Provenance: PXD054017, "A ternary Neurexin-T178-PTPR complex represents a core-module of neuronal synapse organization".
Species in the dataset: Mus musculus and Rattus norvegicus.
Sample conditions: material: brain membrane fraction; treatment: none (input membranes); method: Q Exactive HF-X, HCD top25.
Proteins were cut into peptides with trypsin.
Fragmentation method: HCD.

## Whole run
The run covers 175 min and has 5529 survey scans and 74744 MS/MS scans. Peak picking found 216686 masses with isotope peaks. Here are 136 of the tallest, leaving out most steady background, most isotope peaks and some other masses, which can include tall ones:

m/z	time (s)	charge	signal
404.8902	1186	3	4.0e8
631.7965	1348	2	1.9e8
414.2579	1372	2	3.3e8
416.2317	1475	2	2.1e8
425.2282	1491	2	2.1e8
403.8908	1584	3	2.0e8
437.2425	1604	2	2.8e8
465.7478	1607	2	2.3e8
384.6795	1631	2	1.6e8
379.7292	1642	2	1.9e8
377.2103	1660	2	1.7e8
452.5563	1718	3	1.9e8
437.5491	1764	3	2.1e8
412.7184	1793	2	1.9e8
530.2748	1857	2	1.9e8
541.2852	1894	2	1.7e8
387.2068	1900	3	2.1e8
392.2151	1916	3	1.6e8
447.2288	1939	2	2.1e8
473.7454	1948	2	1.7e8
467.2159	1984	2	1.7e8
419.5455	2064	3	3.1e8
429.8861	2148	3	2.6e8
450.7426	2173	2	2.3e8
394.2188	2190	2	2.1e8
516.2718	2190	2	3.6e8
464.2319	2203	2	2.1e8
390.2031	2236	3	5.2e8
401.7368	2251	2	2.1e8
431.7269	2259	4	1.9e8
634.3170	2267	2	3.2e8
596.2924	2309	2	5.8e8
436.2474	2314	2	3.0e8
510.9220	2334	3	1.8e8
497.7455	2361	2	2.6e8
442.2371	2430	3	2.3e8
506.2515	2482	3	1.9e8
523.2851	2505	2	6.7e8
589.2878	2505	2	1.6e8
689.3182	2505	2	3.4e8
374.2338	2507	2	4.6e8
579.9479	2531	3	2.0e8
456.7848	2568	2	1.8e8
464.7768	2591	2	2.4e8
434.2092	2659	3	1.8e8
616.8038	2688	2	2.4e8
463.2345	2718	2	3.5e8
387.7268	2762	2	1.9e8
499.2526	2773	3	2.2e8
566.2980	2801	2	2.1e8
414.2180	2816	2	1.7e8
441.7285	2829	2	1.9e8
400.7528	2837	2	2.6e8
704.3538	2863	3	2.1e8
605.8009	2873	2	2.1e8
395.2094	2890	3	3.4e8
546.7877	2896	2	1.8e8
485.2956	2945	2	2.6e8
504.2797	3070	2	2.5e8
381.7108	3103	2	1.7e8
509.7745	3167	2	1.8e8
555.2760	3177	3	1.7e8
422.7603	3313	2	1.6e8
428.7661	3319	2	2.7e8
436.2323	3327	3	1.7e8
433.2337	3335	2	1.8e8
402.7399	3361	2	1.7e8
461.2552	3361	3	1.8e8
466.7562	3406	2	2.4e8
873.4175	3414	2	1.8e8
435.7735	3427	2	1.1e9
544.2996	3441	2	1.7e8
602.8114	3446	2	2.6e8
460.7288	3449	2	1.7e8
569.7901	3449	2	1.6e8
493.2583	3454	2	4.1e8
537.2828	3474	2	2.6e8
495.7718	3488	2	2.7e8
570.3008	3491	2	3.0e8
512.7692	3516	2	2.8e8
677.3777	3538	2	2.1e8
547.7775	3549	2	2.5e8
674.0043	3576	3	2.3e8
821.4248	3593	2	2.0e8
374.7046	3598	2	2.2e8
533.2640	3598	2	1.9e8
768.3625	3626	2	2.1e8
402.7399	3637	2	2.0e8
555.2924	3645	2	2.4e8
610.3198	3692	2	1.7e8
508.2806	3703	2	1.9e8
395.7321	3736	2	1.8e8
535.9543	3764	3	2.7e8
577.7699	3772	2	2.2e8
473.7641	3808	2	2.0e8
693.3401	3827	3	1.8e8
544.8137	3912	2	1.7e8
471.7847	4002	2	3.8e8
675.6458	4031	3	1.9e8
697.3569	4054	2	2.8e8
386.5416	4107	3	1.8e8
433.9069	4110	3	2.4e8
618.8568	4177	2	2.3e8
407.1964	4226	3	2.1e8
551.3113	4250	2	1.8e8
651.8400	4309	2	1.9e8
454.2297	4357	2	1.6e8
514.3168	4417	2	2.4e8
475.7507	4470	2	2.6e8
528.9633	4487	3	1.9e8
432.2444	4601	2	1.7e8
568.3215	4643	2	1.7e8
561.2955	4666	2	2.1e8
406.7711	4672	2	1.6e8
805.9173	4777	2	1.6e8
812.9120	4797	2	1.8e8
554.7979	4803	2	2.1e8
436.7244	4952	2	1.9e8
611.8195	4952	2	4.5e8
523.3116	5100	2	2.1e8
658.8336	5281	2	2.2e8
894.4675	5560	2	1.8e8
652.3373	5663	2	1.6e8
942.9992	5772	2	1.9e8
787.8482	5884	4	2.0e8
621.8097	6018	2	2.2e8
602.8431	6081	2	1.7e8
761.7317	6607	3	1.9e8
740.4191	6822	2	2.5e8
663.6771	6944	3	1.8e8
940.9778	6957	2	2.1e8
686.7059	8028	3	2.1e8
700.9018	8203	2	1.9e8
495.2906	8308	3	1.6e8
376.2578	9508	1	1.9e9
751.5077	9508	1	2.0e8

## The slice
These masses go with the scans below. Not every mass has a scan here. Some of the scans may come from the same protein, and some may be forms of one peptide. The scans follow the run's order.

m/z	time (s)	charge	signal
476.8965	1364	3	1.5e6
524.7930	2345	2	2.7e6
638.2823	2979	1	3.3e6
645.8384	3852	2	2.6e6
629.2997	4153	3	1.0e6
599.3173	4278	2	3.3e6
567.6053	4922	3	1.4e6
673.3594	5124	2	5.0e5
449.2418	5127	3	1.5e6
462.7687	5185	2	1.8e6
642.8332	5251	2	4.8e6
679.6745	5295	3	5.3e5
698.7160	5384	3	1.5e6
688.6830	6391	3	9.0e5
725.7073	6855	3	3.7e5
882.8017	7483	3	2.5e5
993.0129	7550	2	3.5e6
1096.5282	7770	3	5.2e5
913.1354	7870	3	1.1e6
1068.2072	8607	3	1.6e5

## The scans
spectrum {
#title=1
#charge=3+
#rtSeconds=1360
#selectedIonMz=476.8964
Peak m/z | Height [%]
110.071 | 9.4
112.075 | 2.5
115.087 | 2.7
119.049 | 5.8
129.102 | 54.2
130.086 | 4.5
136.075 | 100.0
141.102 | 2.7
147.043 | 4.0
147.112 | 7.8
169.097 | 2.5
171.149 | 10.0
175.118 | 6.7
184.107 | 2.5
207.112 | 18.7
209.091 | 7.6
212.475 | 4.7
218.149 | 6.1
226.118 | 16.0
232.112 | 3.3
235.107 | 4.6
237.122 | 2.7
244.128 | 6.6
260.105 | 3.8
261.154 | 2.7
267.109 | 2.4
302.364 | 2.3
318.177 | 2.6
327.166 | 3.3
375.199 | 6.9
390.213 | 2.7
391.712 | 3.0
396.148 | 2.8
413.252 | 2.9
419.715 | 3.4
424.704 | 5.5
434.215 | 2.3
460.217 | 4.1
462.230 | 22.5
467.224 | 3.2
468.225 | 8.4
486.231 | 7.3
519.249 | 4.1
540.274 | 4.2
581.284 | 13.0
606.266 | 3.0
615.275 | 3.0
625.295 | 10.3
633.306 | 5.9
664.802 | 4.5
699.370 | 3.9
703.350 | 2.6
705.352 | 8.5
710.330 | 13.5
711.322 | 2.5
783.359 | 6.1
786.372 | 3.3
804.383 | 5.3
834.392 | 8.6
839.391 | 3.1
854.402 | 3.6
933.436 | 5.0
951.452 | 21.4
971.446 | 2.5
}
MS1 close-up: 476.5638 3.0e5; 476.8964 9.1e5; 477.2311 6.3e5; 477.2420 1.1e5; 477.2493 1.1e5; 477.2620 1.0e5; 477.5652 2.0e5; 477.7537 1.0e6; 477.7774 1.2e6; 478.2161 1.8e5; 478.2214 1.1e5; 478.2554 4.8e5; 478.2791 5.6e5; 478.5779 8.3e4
Plausible peptides:
* YADKPAGTYSGGNK	firm, 99%
Peak annotations: 147.112 y1 | 261.154 y2 | 318.177 y3 | 375.199 y4 | 462.230 y5 | 625.295 y6 | 783.359 y8 | 854.402 y9 | 951.452 y10 | 540.274 y11²⁺ | 633.306 y13²⁺ | 235.107 b2 | 703.350 b7 | 804.383 b8 | 129.102 y1-H2O | 130.086 y1-NH3 | 244.128 y2-NH3 | 933.436 y10-H2O | 467.224 y10-H2O²⁺ | 460.217 b4-H2O | 786.372 b8-H2O | 207.112 a2 | 141.102 PA-CO internal | 169.097 PA internal | 226.118 PAG internal | 327.166 PAGT internal | 136.075 imm. Y

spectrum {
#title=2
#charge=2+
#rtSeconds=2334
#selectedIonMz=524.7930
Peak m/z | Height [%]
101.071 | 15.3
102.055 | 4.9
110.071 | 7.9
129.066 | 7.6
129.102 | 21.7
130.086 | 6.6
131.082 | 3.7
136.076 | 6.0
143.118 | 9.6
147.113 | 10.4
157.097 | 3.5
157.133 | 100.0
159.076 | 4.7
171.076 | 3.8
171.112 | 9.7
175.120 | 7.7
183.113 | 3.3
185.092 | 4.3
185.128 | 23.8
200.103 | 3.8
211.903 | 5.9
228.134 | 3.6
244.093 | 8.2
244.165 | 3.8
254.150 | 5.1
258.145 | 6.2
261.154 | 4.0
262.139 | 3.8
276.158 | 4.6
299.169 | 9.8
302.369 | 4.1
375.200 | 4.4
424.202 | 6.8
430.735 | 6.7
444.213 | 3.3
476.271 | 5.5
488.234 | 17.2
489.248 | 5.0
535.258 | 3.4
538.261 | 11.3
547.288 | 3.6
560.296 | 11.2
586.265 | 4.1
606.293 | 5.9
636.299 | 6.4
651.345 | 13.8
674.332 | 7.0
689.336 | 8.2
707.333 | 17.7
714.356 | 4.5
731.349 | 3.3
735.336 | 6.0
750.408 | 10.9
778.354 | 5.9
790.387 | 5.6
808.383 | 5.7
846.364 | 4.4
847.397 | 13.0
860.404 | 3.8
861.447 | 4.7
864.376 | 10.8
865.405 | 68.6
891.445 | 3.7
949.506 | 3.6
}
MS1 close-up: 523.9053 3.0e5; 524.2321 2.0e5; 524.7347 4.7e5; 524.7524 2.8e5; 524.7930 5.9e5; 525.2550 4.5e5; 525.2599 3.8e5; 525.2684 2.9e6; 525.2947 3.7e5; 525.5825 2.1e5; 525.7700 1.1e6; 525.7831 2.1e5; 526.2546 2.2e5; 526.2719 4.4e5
Plausible peptides:
* VAQVLYNNK	firm, 99%
Peak annotations: 147.113 y1 | 261.154 y2 | 375.200 y3 | 538.261 y4 | 651.345 y5 | 750.408 y6 | 949.506 y8 | 171.112 b2 | 299.169 b3 | 129.102 y1-H2O | 130.086 y1-NH3 | 861.447 y7-NH3 | 143.118 a2 | 101.071 imm. Q | 136.076 imm. Y
Looks chimeric with: AIGTAC[Carbamidomethyl]TLDK [z=2] - 185.128 b2 | 262.139 y2 | 476.271 y4 | 636.299 y5 | 707.333 y6 | 808.383 y7 | 865.405 y8

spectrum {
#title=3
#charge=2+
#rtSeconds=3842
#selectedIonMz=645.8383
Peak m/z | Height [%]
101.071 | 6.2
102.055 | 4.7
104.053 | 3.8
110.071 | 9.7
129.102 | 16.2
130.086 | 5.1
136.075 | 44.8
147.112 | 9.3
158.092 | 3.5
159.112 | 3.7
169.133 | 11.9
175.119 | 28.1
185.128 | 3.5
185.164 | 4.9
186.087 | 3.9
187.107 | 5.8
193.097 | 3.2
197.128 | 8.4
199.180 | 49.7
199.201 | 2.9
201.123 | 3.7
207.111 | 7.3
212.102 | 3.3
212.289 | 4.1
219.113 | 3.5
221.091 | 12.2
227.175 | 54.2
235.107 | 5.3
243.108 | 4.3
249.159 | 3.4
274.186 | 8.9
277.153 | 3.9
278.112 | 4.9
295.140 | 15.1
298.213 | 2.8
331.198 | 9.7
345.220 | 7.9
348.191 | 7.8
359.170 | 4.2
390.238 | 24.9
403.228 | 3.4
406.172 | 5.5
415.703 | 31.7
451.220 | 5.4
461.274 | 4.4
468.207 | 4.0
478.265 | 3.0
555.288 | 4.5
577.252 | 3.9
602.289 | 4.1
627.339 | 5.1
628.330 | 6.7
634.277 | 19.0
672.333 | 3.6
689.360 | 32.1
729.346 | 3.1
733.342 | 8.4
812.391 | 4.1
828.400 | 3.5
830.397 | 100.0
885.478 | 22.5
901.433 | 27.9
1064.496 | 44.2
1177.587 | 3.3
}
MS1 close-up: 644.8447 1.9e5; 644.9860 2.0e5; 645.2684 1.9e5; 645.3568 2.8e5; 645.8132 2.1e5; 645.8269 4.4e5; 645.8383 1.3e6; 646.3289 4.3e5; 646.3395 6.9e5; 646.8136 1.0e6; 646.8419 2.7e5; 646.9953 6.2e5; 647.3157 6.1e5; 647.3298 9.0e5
Plausible peptides:
* ILYAPVGSEADR	firm, 99%
Peak annotations: 175.119 y1 | 577.252 y5 | 634.277 y6 | 733.342 y7 | 830.397 y8 | 415.703 y8²⁺ | 901.433 y9 | 451.220 y9²⁺ | 1064.496 y10 | 1177.587 y11 | 227.175 b2 | 390.238 b3 | 461.274 b4 | 158.092 y1-NH3 | 812.391 y8-H2O | 199.180 a2 | 169.133 PV-CO internal | 197.128 PV internal | 207.111 YA-CO internal | 235.107 YA internal | 249.159 LY-CO internal | 277.153 LY internal | 348.191 LYA internal | 102.055 imm. E | 136.075 imm. Y
Looks chimeric with: YGGQPVPNFPSK [z=2] - 147.112 y1 | 221.091 b2 | 278.112 b3 | 331.198 y3 | 406.172 b4 | 478.265 y4 | 602.289 b6 | 689.360 y6 | 885.478 y8

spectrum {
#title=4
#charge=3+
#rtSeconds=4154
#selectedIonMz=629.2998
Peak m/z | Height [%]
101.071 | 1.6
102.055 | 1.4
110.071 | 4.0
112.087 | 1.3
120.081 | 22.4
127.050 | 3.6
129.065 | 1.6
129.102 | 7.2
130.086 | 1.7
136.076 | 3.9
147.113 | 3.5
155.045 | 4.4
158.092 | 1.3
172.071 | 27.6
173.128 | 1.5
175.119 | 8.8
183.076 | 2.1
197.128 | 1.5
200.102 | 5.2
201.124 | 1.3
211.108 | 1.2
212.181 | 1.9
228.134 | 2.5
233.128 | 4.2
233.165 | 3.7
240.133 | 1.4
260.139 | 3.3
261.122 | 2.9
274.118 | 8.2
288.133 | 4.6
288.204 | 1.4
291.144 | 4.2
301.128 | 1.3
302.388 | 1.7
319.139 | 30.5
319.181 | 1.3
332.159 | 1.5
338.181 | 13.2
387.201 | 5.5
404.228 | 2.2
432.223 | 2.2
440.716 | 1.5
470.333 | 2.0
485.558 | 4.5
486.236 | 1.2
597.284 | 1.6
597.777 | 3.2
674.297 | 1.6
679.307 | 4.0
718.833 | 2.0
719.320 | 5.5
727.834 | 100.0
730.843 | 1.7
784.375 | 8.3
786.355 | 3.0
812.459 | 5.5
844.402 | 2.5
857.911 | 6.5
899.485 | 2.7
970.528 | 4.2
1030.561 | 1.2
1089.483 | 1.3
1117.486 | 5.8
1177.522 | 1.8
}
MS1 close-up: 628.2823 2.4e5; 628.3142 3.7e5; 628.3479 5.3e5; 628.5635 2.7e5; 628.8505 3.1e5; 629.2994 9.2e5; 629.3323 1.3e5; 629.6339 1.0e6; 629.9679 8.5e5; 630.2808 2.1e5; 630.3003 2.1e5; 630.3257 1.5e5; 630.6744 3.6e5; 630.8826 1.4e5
Plausible peptides:
* GNFIPYANEERQEYR	firm, 99%
Peak annotations: 175.119 y1 | 338.181 y2 | 440.716 y6²⁺ | 597.777 y9²⁺ | 679.307 y10²⁺ | 727.834 y11²⁺ | 784.375 y12²⁺ | 857.911 y13²⁺ | 172.071 b2 | 319.139 b3 | 432.223 b4 | 158.092 y1-NH3 | 1177.522 y9-NH3 | 718.833 y11-H2O²⁺ | 719.320 y11-NH3²⁺ | 155.045 b2-NH3 | 301.128 b3-H2O | 1117.486 b10-H2O | 291.144 a3 | 404.228 a4 | 233.128 PY-CO internal | 261.122 PY internal | 332.159 PYA internal | 101.071 imm. Q | 102.055 imm. E | 112.087 imm. R-NH3 | 120.081 imm. F | 136.076 imm. Y

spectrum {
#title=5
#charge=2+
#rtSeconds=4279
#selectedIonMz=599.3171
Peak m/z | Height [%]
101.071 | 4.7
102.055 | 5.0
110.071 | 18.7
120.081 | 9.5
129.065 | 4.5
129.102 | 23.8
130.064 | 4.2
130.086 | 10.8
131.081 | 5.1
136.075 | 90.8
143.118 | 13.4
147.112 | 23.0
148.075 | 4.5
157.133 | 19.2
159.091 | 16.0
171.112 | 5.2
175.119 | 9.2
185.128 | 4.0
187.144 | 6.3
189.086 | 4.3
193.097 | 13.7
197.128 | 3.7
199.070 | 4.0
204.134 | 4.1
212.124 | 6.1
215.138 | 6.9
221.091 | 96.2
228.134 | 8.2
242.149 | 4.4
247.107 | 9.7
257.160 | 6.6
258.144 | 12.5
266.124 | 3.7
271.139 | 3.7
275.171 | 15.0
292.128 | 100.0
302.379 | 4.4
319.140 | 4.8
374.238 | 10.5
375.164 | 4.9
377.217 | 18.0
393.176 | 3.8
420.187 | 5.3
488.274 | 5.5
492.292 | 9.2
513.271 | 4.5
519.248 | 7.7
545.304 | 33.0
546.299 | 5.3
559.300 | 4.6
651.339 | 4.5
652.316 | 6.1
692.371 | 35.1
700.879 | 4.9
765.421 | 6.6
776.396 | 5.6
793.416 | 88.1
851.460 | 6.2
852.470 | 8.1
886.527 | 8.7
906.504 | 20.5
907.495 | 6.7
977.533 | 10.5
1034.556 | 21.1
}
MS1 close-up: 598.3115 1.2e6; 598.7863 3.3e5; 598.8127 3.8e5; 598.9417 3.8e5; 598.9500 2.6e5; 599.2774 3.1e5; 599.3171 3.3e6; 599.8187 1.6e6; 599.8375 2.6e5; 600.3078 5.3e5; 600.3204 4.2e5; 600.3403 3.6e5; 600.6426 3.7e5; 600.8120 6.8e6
Plausible peptides:
* YGAITFGNVQK	firm, 99%
Peak annotations: 147.112 y1 | 275.171 y2 | 374.238 y3 | 545.304 y5 | 692.371 y6 | 793.416 y7 | 906.504 y8 | 977.533 y9 | 1034.556 y10 | 221.091 b2 | 292.128 b3 | 129.102 y1-H2O | 130.086 y1-NH3 | 257.160 y2-H2O | 258.144 y2-NH3 | 776.396 y7-NH3 | 193.097 a2 | 129.065 GA internal | 157.133 AI-CO internal | 185.128 AI internal | 187.144 IT-CO internal | 197.128 IT-H2O internal | 215.138 IT internal | 228.134 VQ internal | 242.149 GAI internal | 271.139 GNV internal | 319.140 FGN internal | 420.187 TFGN internal | 101.071 imm. Q | 120.081 imm. F | 136.075 imm. Y | 546.299 y5+i | 907.495 y8+i

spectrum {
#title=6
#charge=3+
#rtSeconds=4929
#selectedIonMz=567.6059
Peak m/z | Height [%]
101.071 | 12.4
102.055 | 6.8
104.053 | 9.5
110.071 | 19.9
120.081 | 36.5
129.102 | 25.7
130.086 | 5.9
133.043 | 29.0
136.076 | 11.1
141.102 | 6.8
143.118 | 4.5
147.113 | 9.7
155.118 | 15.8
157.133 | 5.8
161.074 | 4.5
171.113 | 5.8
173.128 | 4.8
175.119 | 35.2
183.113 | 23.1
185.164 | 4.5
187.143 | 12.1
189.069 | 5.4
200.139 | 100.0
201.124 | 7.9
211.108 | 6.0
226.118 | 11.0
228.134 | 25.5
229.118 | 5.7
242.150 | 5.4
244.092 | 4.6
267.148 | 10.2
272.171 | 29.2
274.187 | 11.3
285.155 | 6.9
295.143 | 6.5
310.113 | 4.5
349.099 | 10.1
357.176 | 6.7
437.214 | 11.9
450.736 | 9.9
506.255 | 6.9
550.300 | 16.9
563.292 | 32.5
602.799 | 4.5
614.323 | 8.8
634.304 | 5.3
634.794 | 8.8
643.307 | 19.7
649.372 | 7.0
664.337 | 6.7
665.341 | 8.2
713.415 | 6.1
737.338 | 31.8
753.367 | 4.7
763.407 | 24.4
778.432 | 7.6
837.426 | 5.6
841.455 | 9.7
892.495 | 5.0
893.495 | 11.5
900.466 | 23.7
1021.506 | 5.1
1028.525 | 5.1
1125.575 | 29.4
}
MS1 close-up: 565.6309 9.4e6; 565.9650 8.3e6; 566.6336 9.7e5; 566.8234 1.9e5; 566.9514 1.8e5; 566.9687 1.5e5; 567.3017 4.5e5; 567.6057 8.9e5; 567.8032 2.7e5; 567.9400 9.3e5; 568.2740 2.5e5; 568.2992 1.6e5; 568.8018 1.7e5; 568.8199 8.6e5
Plausible peptides:
* NLGMC[Carbamidomethyl]PQHNVLFDR	firm, 99%
Peak annotations: 175.119 y1 | 437.214 y3 | 550.300 y4 | 763.407 y6 | 900.466 y7 | 450.736 y7²⁺ | 1028.525 y8 | 1125.575 y9 | 563.292 y9²⁺ | 643.307 y10²⁺ | 737.338 y12²⁺ | 228.134 b2 | 285.155 b3 | 506.255 y8-NH3²⁺ | 634.304 y10-H2O²⁺ | 634.794 y10-NH3²⁺ | 211.108 b2-NH3 | 200.139 a2 | 143.118 LG-CO internal | 161.074 GM-CO internal | 171.113 LG internal | 189.069 GM internal | 226.118 PQ internal | 349.099 GMC[Carbamidomethyl] internal | 101.071 imm. Q | 104.053 imm. M | 110.071 imm. H | 120.081 imm. F | 133.043 imm. C(cam)

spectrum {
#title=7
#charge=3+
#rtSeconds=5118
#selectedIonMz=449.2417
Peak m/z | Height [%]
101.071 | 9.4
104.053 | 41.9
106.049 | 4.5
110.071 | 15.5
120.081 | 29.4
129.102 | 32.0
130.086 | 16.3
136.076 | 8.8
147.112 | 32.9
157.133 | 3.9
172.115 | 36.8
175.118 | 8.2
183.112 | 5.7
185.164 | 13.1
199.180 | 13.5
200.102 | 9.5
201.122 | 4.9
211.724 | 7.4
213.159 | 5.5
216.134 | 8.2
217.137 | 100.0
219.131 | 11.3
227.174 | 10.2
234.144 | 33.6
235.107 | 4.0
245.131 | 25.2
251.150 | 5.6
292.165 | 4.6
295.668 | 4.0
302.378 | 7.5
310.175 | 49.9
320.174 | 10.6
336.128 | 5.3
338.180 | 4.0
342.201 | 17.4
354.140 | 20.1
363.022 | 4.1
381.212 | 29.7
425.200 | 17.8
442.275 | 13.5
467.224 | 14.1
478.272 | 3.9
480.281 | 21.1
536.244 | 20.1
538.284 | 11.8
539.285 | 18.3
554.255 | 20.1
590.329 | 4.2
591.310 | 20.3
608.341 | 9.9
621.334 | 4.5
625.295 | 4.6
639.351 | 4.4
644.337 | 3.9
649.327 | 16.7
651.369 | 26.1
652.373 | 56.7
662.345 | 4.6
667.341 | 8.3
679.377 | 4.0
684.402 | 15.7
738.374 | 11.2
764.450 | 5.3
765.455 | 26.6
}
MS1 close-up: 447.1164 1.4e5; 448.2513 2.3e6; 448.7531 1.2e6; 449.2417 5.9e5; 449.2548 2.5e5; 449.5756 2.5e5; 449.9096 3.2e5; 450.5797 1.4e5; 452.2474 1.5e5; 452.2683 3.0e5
Plausible peptides:
* SEHISLAQVFSK	firm, 99%
Peak annotations: 147.112 y1 | 234.144 y2 | 381.212 y3 | 480.281 y4 | 608.341 y5 | 679.377 y6 | 354.140 b3 | 467.224 b4 | 554.255 b5 | 667.341 b6 | 738.374 b7 | 129.102 y1-H2O | 130.086 y1-NH3 | 216.134 y2-H2O | 590.329 y5-H2O | 591.310 y5-NH3 | 295.668 y5-H2O²⁺ | 662.345 y6-NH3 | 621.334 y11-NH3²⁺ | 336.128 b3-H2O | 536.244 b5-H2O | 649.327 b6-H2O | 639.351 a6 | 320.174 HIS-H2O internal | 338.180 HIS internal | 101.071 imm. Q | 110.071 imm. H | 120.081 imm. F
Looks chimeric with: MLLIDYK [z=2] - 245.131 b2 | 310.175 y2 | 425.200 y3 | 538.284 y4 | 651.369 y5 | 764.450 y6

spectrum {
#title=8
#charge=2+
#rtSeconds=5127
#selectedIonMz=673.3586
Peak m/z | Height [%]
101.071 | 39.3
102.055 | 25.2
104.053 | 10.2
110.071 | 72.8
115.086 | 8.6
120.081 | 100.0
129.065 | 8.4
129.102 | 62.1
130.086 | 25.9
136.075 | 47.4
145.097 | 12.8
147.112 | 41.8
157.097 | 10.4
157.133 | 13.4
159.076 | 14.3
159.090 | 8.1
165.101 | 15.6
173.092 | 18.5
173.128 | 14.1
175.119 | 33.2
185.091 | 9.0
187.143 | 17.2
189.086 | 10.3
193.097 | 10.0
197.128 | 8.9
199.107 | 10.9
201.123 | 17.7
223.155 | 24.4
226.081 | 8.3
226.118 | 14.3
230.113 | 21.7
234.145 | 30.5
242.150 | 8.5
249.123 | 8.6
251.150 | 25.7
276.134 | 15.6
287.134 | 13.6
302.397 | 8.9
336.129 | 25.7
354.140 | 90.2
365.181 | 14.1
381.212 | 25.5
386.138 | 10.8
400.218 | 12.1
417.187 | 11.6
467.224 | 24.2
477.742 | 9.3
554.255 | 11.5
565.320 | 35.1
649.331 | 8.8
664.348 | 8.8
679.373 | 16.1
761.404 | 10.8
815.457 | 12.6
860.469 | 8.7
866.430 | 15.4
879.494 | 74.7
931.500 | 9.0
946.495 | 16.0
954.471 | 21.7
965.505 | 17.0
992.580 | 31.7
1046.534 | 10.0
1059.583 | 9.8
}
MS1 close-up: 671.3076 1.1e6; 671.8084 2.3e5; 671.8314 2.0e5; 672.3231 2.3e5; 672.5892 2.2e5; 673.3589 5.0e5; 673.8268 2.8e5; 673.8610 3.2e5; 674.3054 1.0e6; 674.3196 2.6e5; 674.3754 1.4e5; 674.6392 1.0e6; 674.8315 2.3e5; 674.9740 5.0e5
Same neutral mass as scan 7, in a different charge state and at about the same time. The peaks in common include scan 7's b3, b4, b5, y1, y2, y3 and y6.
Plausible peptides:
* SEHISLAQVFSK	firm, 99%
Peak annotations: 147.112 y1 | 234.145 y2 | 381.212 y3 | 679.373 y6 | 879.494 y8 | 992.580 y9 | 565.320 y10²⁺ | 354.140 b3 | 467.224 b4 | 554.255 b5 | 866.430 b8 | 965.505 b9 | 129.102 y1-H2O | 130.086 y1-NH3 | 336.129 b3-H2O | 649.331 b6-H2O | 189.086 a2 | 664.348 precursor-H2O²⁺ | 173.128 IS-CO internal | 201.123 IS internal | 223.155 HI-CO internal | 251.150 HI internal | 400.218 SLAQ internal | 101.071 imm. Q | 102.055 imm. E | 110.071 imm. H | 120.081 imm. F

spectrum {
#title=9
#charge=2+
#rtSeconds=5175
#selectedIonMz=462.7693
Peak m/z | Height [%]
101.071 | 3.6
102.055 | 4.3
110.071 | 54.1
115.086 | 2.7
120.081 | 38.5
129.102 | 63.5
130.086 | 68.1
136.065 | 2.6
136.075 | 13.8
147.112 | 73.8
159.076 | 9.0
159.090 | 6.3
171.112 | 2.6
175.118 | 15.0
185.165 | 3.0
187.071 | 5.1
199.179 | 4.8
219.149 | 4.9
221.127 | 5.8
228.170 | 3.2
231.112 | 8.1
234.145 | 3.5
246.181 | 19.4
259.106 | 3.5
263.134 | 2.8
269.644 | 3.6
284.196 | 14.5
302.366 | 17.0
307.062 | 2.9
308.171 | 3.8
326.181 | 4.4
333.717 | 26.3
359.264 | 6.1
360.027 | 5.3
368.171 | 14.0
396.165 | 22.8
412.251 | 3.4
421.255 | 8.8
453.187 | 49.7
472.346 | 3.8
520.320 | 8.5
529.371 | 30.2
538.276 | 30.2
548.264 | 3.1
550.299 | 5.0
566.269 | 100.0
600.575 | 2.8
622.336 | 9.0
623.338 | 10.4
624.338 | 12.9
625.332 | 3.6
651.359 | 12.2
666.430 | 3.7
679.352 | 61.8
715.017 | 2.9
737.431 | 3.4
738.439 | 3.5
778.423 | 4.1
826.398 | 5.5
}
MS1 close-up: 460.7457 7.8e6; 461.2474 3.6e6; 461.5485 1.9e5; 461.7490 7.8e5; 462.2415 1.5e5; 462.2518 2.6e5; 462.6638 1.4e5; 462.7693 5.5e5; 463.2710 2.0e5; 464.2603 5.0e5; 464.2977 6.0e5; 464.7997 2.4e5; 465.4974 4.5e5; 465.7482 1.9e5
Plausible peptides:
* [Gln->pyro-Glu]-QFHGLLVK	firm, 99%
Peak annotations: 147.112 y1 | 246.181 y2 | 359.264 y3 | 472.346 y4 | 529.371 y5 | 666.430 y6 | 333.717 y6²⁺ | 259.106 b2 | 396.165 b3 | 453.187 b4 | 566.269 b5 | 679.352 b6 | 778.423 b7 | 129.102 y1-H2O | 130.086 y1-NH3 | 228.170 y2-H2O | 548.264 b5-H2O | 231.112 a2 | 368.171 a3 | 538.276 a5 | 651.359 a6 | 171.112 GL internal | 284.196 GLL internal | 308.171 HGL internal | 421.255 HGLL internal | 101.071 imm. Q | 110.071 imm. H | 120.081 imm. F

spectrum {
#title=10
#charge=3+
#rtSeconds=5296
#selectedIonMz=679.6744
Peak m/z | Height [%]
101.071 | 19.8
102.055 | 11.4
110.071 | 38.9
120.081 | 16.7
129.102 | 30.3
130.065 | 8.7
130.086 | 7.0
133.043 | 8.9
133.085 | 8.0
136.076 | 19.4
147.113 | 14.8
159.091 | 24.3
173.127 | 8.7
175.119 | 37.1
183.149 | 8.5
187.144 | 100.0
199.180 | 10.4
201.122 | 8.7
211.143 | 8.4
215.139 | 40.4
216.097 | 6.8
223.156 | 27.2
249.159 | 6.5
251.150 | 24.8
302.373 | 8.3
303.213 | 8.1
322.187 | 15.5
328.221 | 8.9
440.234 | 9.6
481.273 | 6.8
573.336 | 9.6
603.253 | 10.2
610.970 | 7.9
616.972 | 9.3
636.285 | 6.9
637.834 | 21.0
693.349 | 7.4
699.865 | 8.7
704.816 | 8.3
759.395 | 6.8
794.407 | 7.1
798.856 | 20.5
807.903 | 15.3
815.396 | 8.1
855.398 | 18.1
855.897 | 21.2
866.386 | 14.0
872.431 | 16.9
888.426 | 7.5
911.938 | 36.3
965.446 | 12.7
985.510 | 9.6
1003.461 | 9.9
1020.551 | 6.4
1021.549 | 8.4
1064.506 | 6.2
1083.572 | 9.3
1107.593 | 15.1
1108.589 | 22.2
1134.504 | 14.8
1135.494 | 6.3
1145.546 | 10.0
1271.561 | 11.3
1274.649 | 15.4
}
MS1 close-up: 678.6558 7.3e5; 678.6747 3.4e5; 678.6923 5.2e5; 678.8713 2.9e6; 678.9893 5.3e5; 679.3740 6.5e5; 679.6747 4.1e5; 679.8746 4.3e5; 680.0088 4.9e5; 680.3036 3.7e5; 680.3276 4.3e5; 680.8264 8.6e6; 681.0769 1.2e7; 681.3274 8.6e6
Plausible peptides:
* TIILSTHHMDEADILGDR	tentative, 50%
* TILLSTHHMDEADLLGDR	tentative, 50%
Peak annotations, assuming the first: 175.119 y1 | 573.336 y5 | 759.395 y7 | 888.426 y8 | 1003.461 y9 | 1134.504 y10 | 1271.561 y11 | 636.285 y11²⁺ | 704.816 y12²⁺ | 798.856 y14²⁺ | 855.398 y15²⁺ | 911.938 y16²⁺ | 215.139 b2 | 328.221 b3 | 187.144 a2 | 102.055 imm. E | 110.071 imm. H | 855.897 y15²⁺+i | 1135.494 y10+i

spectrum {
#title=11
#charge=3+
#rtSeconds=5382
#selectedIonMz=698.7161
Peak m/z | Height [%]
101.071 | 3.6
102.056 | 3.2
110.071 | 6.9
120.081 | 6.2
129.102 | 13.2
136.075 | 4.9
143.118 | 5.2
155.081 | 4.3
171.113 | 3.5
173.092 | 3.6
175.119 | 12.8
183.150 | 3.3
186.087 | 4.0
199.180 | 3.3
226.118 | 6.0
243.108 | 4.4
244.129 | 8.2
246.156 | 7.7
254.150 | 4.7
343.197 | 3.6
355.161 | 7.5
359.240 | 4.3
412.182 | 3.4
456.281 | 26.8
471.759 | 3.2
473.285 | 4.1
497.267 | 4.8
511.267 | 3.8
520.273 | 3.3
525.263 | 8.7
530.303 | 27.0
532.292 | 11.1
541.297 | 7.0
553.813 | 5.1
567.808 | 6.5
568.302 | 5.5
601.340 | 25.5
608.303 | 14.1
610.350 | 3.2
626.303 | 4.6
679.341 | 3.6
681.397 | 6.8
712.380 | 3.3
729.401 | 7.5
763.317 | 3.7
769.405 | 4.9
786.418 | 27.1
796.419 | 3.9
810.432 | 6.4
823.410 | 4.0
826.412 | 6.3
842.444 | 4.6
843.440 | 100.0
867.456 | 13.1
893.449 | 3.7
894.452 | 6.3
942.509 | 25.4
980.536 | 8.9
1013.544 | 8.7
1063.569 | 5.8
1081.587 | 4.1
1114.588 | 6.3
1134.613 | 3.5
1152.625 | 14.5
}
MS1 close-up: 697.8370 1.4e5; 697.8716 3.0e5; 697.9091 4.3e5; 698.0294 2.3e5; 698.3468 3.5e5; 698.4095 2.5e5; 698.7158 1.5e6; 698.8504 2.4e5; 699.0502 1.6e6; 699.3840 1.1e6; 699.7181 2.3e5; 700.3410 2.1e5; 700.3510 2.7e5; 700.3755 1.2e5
Plausible peptides:
* KDVLPGAEGLTAVGGQAGNLAR	firm, 99%
Peak annotations: 175.119 y1 | 246.156 y2 | 359.240 y3 | 473.285 y4 | 530.303 y5 | 601.340 y6 | 729.401 y7 | 786.418 y8 | 843.440 y9 | 942.509 y10 | 471.759 y10²⁺ | 1013.544 y11 | 1114.588 y12 | 244.129 b2 | 343.197 b3 | 456.281 b4 | 610.350 b6 | 681.397 b7 | 810.432 b8 | 867.456 b9 | 980.536 b10 | 1081.587 b11 | 541.297 b11²⁺ | 1152.625 b12 | 826.412 y9-NH3 | 226.118 b2-H2O | 1063.569 b11-H2O | 532.292 b11-H2O²⁺ | 1134.613 b12-H2O | 567.808 b12-H2O²⁺ | 568.302 b12-NH3²⁺ | 143.118 GL-CO internal | 155.081 PG internal | 171.113 GL internal | 173.092 TA internal | 186.087 GQ internal | 243.108 GGQ internal | 355.161 PGAE internal | 412.182 PGAEG internal | 525.263 PGAEGL internal | 101.071 imm. Q | 102.056 imm. E

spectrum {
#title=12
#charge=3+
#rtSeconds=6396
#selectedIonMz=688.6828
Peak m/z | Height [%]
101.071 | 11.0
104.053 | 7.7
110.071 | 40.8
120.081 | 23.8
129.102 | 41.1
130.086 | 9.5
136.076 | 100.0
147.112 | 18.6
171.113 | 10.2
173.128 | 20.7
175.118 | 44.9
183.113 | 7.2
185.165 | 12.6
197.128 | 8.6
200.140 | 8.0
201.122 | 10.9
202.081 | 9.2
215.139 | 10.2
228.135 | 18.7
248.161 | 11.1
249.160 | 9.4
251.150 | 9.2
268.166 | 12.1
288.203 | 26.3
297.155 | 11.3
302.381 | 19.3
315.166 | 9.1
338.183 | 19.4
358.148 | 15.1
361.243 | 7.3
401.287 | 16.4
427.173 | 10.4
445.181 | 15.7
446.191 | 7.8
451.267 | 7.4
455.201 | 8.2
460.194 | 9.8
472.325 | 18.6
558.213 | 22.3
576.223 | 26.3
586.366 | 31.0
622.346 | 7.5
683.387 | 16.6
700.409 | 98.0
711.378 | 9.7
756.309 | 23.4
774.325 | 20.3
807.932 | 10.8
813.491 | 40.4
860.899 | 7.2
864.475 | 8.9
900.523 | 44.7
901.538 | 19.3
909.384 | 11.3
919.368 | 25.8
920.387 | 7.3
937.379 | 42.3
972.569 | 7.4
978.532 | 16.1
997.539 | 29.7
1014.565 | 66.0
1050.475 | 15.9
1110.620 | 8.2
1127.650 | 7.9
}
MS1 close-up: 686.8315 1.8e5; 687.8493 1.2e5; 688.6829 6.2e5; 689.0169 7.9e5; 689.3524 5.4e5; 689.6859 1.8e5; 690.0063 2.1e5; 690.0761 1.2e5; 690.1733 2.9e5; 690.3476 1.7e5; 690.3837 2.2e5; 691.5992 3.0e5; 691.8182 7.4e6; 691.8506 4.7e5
Plausible peptides:
* GYHSMPTYLNSLNNAILR	firm, 99%
Peak annotations: 175.118 y1 | 288.203 y2 | 401.287 y3 | 472.325 y4 | 586.366 y5 | 700.409 y6 | 813.491 y7 | 900.523 y8 | 1014.565 y9 | 1127.650 y10 | 358.148 b3 | 445.181 b4 | 576.223 b5 | 774.325 b7 | 937.379 b8 | 1050.475 b9 | 683.387 y6-NH3 | 997.539 y9-NH3 | 1110.620 y10-NH3 | 427.173 b4-H2O | 558.213 b5-H2O | 756.309 b7-H2O | 919.368 b8-H2O | 460.194 b8-H2O²⁺ | 909.384 a8 | 173.128 SL-CO internal | 183.113 SL-H2O internal | 200.140 LN-CO internal | 201.122 SL internal | 202.081 NS internal | 228.135 LN internal | 297.155 LNS-H2O internal | 315.166 LNS internal | 104.053 imm. M | 110.071 imm. H | 136.076 imm. Y | 446.191 b4+i | 901.538 y8+i | 920.387 b8-H2O+i

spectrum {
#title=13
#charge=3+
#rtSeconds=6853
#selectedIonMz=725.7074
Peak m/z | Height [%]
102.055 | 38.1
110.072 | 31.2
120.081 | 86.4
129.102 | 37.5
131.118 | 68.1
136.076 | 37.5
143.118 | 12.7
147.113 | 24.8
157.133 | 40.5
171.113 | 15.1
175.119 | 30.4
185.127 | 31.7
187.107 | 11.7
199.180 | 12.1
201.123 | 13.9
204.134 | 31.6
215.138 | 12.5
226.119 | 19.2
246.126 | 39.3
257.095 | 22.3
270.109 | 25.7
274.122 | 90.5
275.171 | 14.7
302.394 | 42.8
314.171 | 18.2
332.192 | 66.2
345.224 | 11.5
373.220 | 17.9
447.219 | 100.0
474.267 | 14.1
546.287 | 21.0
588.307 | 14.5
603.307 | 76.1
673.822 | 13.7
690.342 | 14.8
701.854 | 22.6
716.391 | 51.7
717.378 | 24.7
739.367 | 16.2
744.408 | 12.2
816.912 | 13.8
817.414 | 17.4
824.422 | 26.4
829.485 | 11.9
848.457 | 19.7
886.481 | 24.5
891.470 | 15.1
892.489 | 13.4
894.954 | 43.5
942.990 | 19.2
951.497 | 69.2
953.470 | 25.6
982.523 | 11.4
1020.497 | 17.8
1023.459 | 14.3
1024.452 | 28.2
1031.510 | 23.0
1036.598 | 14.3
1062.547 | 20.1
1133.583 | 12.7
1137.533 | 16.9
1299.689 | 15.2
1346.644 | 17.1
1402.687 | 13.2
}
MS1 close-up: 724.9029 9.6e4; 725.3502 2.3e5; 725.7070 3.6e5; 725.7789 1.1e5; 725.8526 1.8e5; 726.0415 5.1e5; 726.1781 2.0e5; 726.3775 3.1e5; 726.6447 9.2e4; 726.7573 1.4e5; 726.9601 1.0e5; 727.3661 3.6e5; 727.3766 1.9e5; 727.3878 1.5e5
Plausible peptides:
* LC[Carbamidomethyl]LGVRPGEC[Carbamidomethyl]FGLLGVN[Deamidated]GAGK	firm, 99%
Peak annotations: 147.113 y1 | 204.134 y2 | 275.171 y3 | 332.192 y4 | 447.219 y5 | 546.287 y6 | 603.307 y7 | 716.391 y8 | 829.485 y9 | 690.342 y14²⁺ | 816.912 y16²⁺ | 894.954 y18²⁺ | 951.497 y19²⁺ | 1031.510 y20²⁺ | 274.122 b2 | 982.523 b9 | 1346.644 b12 | 673.822 b12²⁺ | 129.102 y1-H2O | 187.107 y2-NH3 | 942.990 y19-NH3²⁺ | 246.126 a2 | 143.118 LG-CO internal | 171.113 LG internal | 102.055 imm. E | 120.081 imm. F | 817.414 y16²⁺+i

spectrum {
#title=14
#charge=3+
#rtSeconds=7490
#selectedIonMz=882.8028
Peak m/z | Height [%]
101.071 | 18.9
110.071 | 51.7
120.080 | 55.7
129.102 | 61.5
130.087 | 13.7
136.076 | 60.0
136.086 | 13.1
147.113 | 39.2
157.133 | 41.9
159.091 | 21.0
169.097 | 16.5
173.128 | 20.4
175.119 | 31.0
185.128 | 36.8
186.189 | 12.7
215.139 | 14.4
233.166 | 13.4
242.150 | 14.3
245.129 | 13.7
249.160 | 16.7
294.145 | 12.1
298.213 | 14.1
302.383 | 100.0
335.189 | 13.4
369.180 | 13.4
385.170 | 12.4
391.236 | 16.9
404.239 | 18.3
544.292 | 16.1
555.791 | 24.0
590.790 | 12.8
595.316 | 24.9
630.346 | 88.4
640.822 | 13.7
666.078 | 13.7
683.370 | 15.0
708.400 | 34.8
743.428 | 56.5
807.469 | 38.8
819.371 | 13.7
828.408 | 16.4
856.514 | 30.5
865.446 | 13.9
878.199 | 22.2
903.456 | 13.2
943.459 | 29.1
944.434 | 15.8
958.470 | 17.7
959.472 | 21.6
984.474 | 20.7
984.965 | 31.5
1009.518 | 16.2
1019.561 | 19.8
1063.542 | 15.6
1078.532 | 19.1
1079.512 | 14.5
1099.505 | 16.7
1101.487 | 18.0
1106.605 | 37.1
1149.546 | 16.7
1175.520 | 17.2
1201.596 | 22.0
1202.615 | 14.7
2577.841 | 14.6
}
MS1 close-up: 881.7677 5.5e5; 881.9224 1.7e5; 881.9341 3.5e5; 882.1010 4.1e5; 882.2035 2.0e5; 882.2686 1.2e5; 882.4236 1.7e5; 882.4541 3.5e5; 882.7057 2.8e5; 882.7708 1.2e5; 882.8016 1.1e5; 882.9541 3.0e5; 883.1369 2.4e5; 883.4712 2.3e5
Plausible peptides:
* HVASSLLVSDTSTELSYILPSEAVK	good, 90%
Peak annotations: 147.113 y1 | 630.346 y6 | 743.428 y7 | 856.514 y8 | 1019.561 y9 | 1106.605 y10 | 595.316 b6 | 708.400 b7 | 807.469 b8 | 404.239 b8²⁺ | 1009.518 b10 | 555.791 b11²⁺ | 129.102 y1-H2O | 130.087 y1-NH3 | 640.822 b13-H2O²⁺ | 385.170 PSEA internal | 110.071 imm. H | 136.076 imm. Y

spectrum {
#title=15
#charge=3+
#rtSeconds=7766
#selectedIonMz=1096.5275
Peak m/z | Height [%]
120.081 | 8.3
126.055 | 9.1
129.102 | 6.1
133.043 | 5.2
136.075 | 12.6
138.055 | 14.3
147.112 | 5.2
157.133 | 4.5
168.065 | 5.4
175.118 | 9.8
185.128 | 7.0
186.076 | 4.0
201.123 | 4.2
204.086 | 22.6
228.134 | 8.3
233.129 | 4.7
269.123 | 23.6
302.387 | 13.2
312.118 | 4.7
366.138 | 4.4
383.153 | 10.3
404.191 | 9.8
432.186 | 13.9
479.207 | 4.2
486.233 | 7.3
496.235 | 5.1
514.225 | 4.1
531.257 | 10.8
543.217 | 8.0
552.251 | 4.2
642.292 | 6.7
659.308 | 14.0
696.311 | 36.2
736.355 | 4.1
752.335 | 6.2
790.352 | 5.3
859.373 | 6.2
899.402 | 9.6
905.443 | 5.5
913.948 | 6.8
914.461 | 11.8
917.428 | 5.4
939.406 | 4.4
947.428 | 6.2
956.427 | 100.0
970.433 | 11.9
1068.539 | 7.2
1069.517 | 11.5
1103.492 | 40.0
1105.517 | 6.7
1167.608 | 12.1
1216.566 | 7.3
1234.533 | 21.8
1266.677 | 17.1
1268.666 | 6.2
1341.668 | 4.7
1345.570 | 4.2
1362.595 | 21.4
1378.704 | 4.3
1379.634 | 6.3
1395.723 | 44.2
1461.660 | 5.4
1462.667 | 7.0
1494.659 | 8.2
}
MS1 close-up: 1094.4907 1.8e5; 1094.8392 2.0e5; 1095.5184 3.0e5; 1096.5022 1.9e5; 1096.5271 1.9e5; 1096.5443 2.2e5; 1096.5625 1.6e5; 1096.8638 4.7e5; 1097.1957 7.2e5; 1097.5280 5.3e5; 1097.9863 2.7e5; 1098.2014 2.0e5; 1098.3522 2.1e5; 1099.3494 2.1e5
Plausible peptides:
* AIINTFVGHDVVEPGNYVQMFPYPC[Carbamidomethyl]YTR	good, 90%
Peak annotations: 175.118 y1 | 696.311 y5 | 859.373 y6 | 956.427 y7 | 1103.492 y8 | 552.251 y8²⁺ | 1234.533 y9 | 1362.595 y10 | 1461.660 y11 | 185.128 b2 | 1068.539 b10 | 1167.608 b11 | 1266.677 b12 | 1395.723 b13 | 913.948 b17²⁺ | 939.406 y7-NH3 | 1345.570 y10-NH3 | 1378.704 b13-NH3 | 905.443 b17-NH3²⁺ | 157.133 a2 | 228.134 IN internal | 269.123 PGN internal | 432.186 PGNY internal | 531.257 PGNYV internal | 659.308 PGNYVQ internal | 120.081 imm. F | 133.043 imm. C(cam) | 136.075 imm. Y | 914.461 b17²⁺+i | 1462.667 y11+i
Looks chimeric with: EAC[Carbamidomethyl]PELDYFVAFSSVSC[Carbamidomethyl]GR [z=2] - 479.207 y4 | 752.335 y7 | 899.402 y8 | 970.433 y9 | 1069.517 y10 | 1216.566 y11 | 1379.634 y12 | 1494.659 y13

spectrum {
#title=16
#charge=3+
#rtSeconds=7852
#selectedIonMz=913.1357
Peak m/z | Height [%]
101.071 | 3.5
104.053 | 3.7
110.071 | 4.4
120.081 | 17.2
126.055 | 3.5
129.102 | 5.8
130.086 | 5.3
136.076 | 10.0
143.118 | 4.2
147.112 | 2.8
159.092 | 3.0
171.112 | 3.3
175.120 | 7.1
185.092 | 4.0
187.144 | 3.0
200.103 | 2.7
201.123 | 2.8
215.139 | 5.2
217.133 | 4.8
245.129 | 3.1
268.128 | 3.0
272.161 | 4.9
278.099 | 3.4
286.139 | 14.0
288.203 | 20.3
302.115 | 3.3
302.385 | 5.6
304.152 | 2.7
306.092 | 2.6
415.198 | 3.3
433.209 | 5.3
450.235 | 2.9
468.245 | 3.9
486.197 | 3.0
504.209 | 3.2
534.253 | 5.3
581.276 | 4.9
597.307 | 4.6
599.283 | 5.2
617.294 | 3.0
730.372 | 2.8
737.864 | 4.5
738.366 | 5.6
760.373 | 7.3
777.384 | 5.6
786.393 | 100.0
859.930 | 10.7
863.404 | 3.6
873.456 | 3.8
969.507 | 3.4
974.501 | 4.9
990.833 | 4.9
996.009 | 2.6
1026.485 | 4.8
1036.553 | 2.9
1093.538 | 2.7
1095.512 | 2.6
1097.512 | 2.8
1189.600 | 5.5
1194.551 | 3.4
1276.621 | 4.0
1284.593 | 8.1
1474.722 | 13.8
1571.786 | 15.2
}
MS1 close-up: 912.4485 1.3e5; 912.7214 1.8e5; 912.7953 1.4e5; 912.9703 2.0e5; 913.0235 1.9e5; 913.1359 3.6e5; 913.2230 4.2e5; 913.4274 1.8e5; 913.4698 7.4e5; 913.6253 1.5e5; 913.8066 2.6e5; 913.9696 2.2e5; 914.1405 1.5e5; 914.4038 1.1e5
Plausible peptides:
* TTTMSILTGLFPPTSGSATIYGHDIR	good, 90%
Peak annotations: 175.120 y1 | 288.203 y2 | 597.307 y5 | 760.373 y6 | 873.456 y7 | 974.501 y8 | 1189.600 y11 | 1276.621 y12 | 1474.722 y14 | 737.864 y14²⁺ | 1571.786 y15 | 786.393 y15²⁺ | 859.930 y16²⁺ | 304.152 b3 | 777.384 y15-H2O²⁺ | 185.092 b2-H2O | 286.139 b3-H2O | 504.209 b5-H2O | 617.294 b6-H2O | 730.372 b7-H2O | 143.118 GL-CO internal | 171.112 GL internal | 187.144 LT-CO internal | 201.123 SI internal | 215.139 LT internal | 217.133 FP-CO internal | 245.129 FP internal | 272.161 LTG internal | 433.209 TMSI internal | 104.053 imm. M | 110.071 imm. H | 120.081 imm. F | 136.076 imm. Y | 738.366 y14²⁺+i

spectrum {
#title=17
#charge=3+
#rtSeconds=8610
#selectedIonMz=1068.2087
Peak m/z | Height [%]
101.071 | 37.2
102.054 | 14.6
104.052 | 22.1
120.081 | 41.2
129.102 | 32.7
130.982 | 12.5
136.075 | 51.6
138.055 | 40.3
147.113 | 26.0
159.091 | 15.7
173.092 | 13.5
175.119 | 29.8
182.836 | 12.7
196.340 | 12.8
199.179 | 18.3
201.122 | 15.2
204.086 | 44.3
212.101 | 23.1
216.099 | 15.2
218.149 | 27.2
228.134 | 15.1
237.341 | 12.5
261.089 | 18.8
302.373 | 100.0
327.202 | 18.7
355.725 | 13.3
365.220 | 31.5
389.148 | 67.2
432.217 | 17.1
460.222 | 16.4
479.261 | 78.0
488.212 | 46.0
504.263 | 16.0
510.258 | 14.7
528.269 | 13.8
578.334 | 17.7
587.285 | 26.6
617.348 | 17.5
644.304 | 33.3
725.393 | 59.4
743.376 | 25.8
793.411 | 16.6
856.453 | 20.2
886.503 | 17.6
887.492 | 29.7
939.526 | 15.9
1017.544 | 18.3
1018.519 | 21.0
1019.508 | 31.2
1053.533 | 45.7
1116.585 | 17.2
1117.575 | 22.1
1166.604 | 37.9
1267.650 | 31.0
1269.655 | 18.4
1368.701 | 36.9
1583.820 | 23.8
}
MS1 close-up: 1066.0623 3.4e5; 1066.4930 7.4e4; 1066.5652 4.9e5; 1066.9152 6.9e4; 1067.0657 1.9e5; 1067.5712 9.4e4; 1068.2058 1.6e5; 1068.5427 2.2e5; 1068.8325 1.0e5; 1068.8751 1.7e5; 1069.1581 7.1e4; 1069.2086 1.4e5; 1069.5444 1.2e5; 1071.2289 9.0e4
Plausible peptides:
* MEQVVGVLGIEDYSVSQTTLDNVFVNFAK	firm, 99%
Peak annotations: 147.113 y1 | 218.149 y2 | 365.220 y3 | 479.261 y4 | 578.334 y5 | 725.393 y6 | 1053.533 y9 | 1166.604 y10 | 1267.650 y11 | 1368.701 y12 | 1583.820 y14 | 261.089 b2 | 389.148 b3 | 488.212 b4 | 587.285 b5 | 644.304 b6 | 743.376 b7 | 856.453 b8 | 129.102 y1-H2O | 201.122 y2-NH3 | 460.222 a4 | 216.099 SQ internal | 228.134 QV internal | 327.202 QVV internal | 432.217 VNFA internal | 101.071 imm. Q | 102.054 imm. E | 104.052 imm. M | 120.081 imm. F | 136.075 imm. Y

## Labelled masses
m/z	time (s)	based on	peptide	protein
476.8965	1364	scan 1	YADKPAGTYSGGNK	Abca2
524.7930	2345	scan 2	VAQVLYNNK	Abca2
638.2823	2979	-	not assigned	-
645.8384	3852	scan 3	ILYAPVGSEADR	Abca2
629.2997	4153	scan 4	GNFIPYANEERQEYR	Abca2
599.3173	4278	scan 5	YGAITFGNVQK	Abca2
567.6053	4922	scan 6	NLGMC[Carbamidomethyl]PQHNVLFDR	Abca2
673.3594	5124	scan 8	SEHISLAQVFSK	Abca2
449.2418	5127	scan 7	SEHISLAQVFSK	Abca2
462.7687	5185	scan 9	[Gln->pyro-Glu]-QFHGLLVK	Abca2
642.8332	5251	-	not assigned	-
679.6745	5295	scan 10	TIILSTHHMDEADILGDR (I or L uncertain)	Abca2 (or a close relative)
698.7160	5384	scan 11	KDVLPGAEGLTAVGGQAGNLAR	Abca2
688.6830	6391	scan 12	GYHSMPTYLNSLNNAILR	Abca2
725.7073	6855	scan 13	LC[Carbamidomethyl]LGVRPGEC[Carbamidomethyl]FGLLGVN[Deamidated]GAGK	Abca2
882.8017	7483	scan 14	HVASSLLVSDTSTELSYILPSEAVK	Abca2
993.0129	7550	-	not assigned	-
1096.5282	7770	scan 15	AIINTFVGHDVVEPGNYVQMFPYPC[Carbamidomethyl]YTR	Abca2
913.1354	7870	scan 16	TTTMSILTGLFPPTSGSATIYGHDIR	Abca2
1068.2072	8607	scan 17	MEQVVGVLGIEDYSVSQTTLDNVFVNFAK	Abca2

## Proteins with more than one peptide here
- Scans 1, 2, 3, 4, 5, 6, 7, 8, 9, 10, 11, 12, 13, 14, 15, 16 and 17: 16 peptides of ATP-binding cassette sub-family A member 2 (Abca2, P41234). These scans cover residues 459-470, 668-695, 1031-1056, 1065-1078, 1173-1190, 1260-1284, 1340-1361, 1438-1445, 1502-1516, 1695-1705, 1727-1753, 2074-2094, 2179-2192 and 2323-2363 of its 2434 residues. 1 of the peptides could also come from a close relative.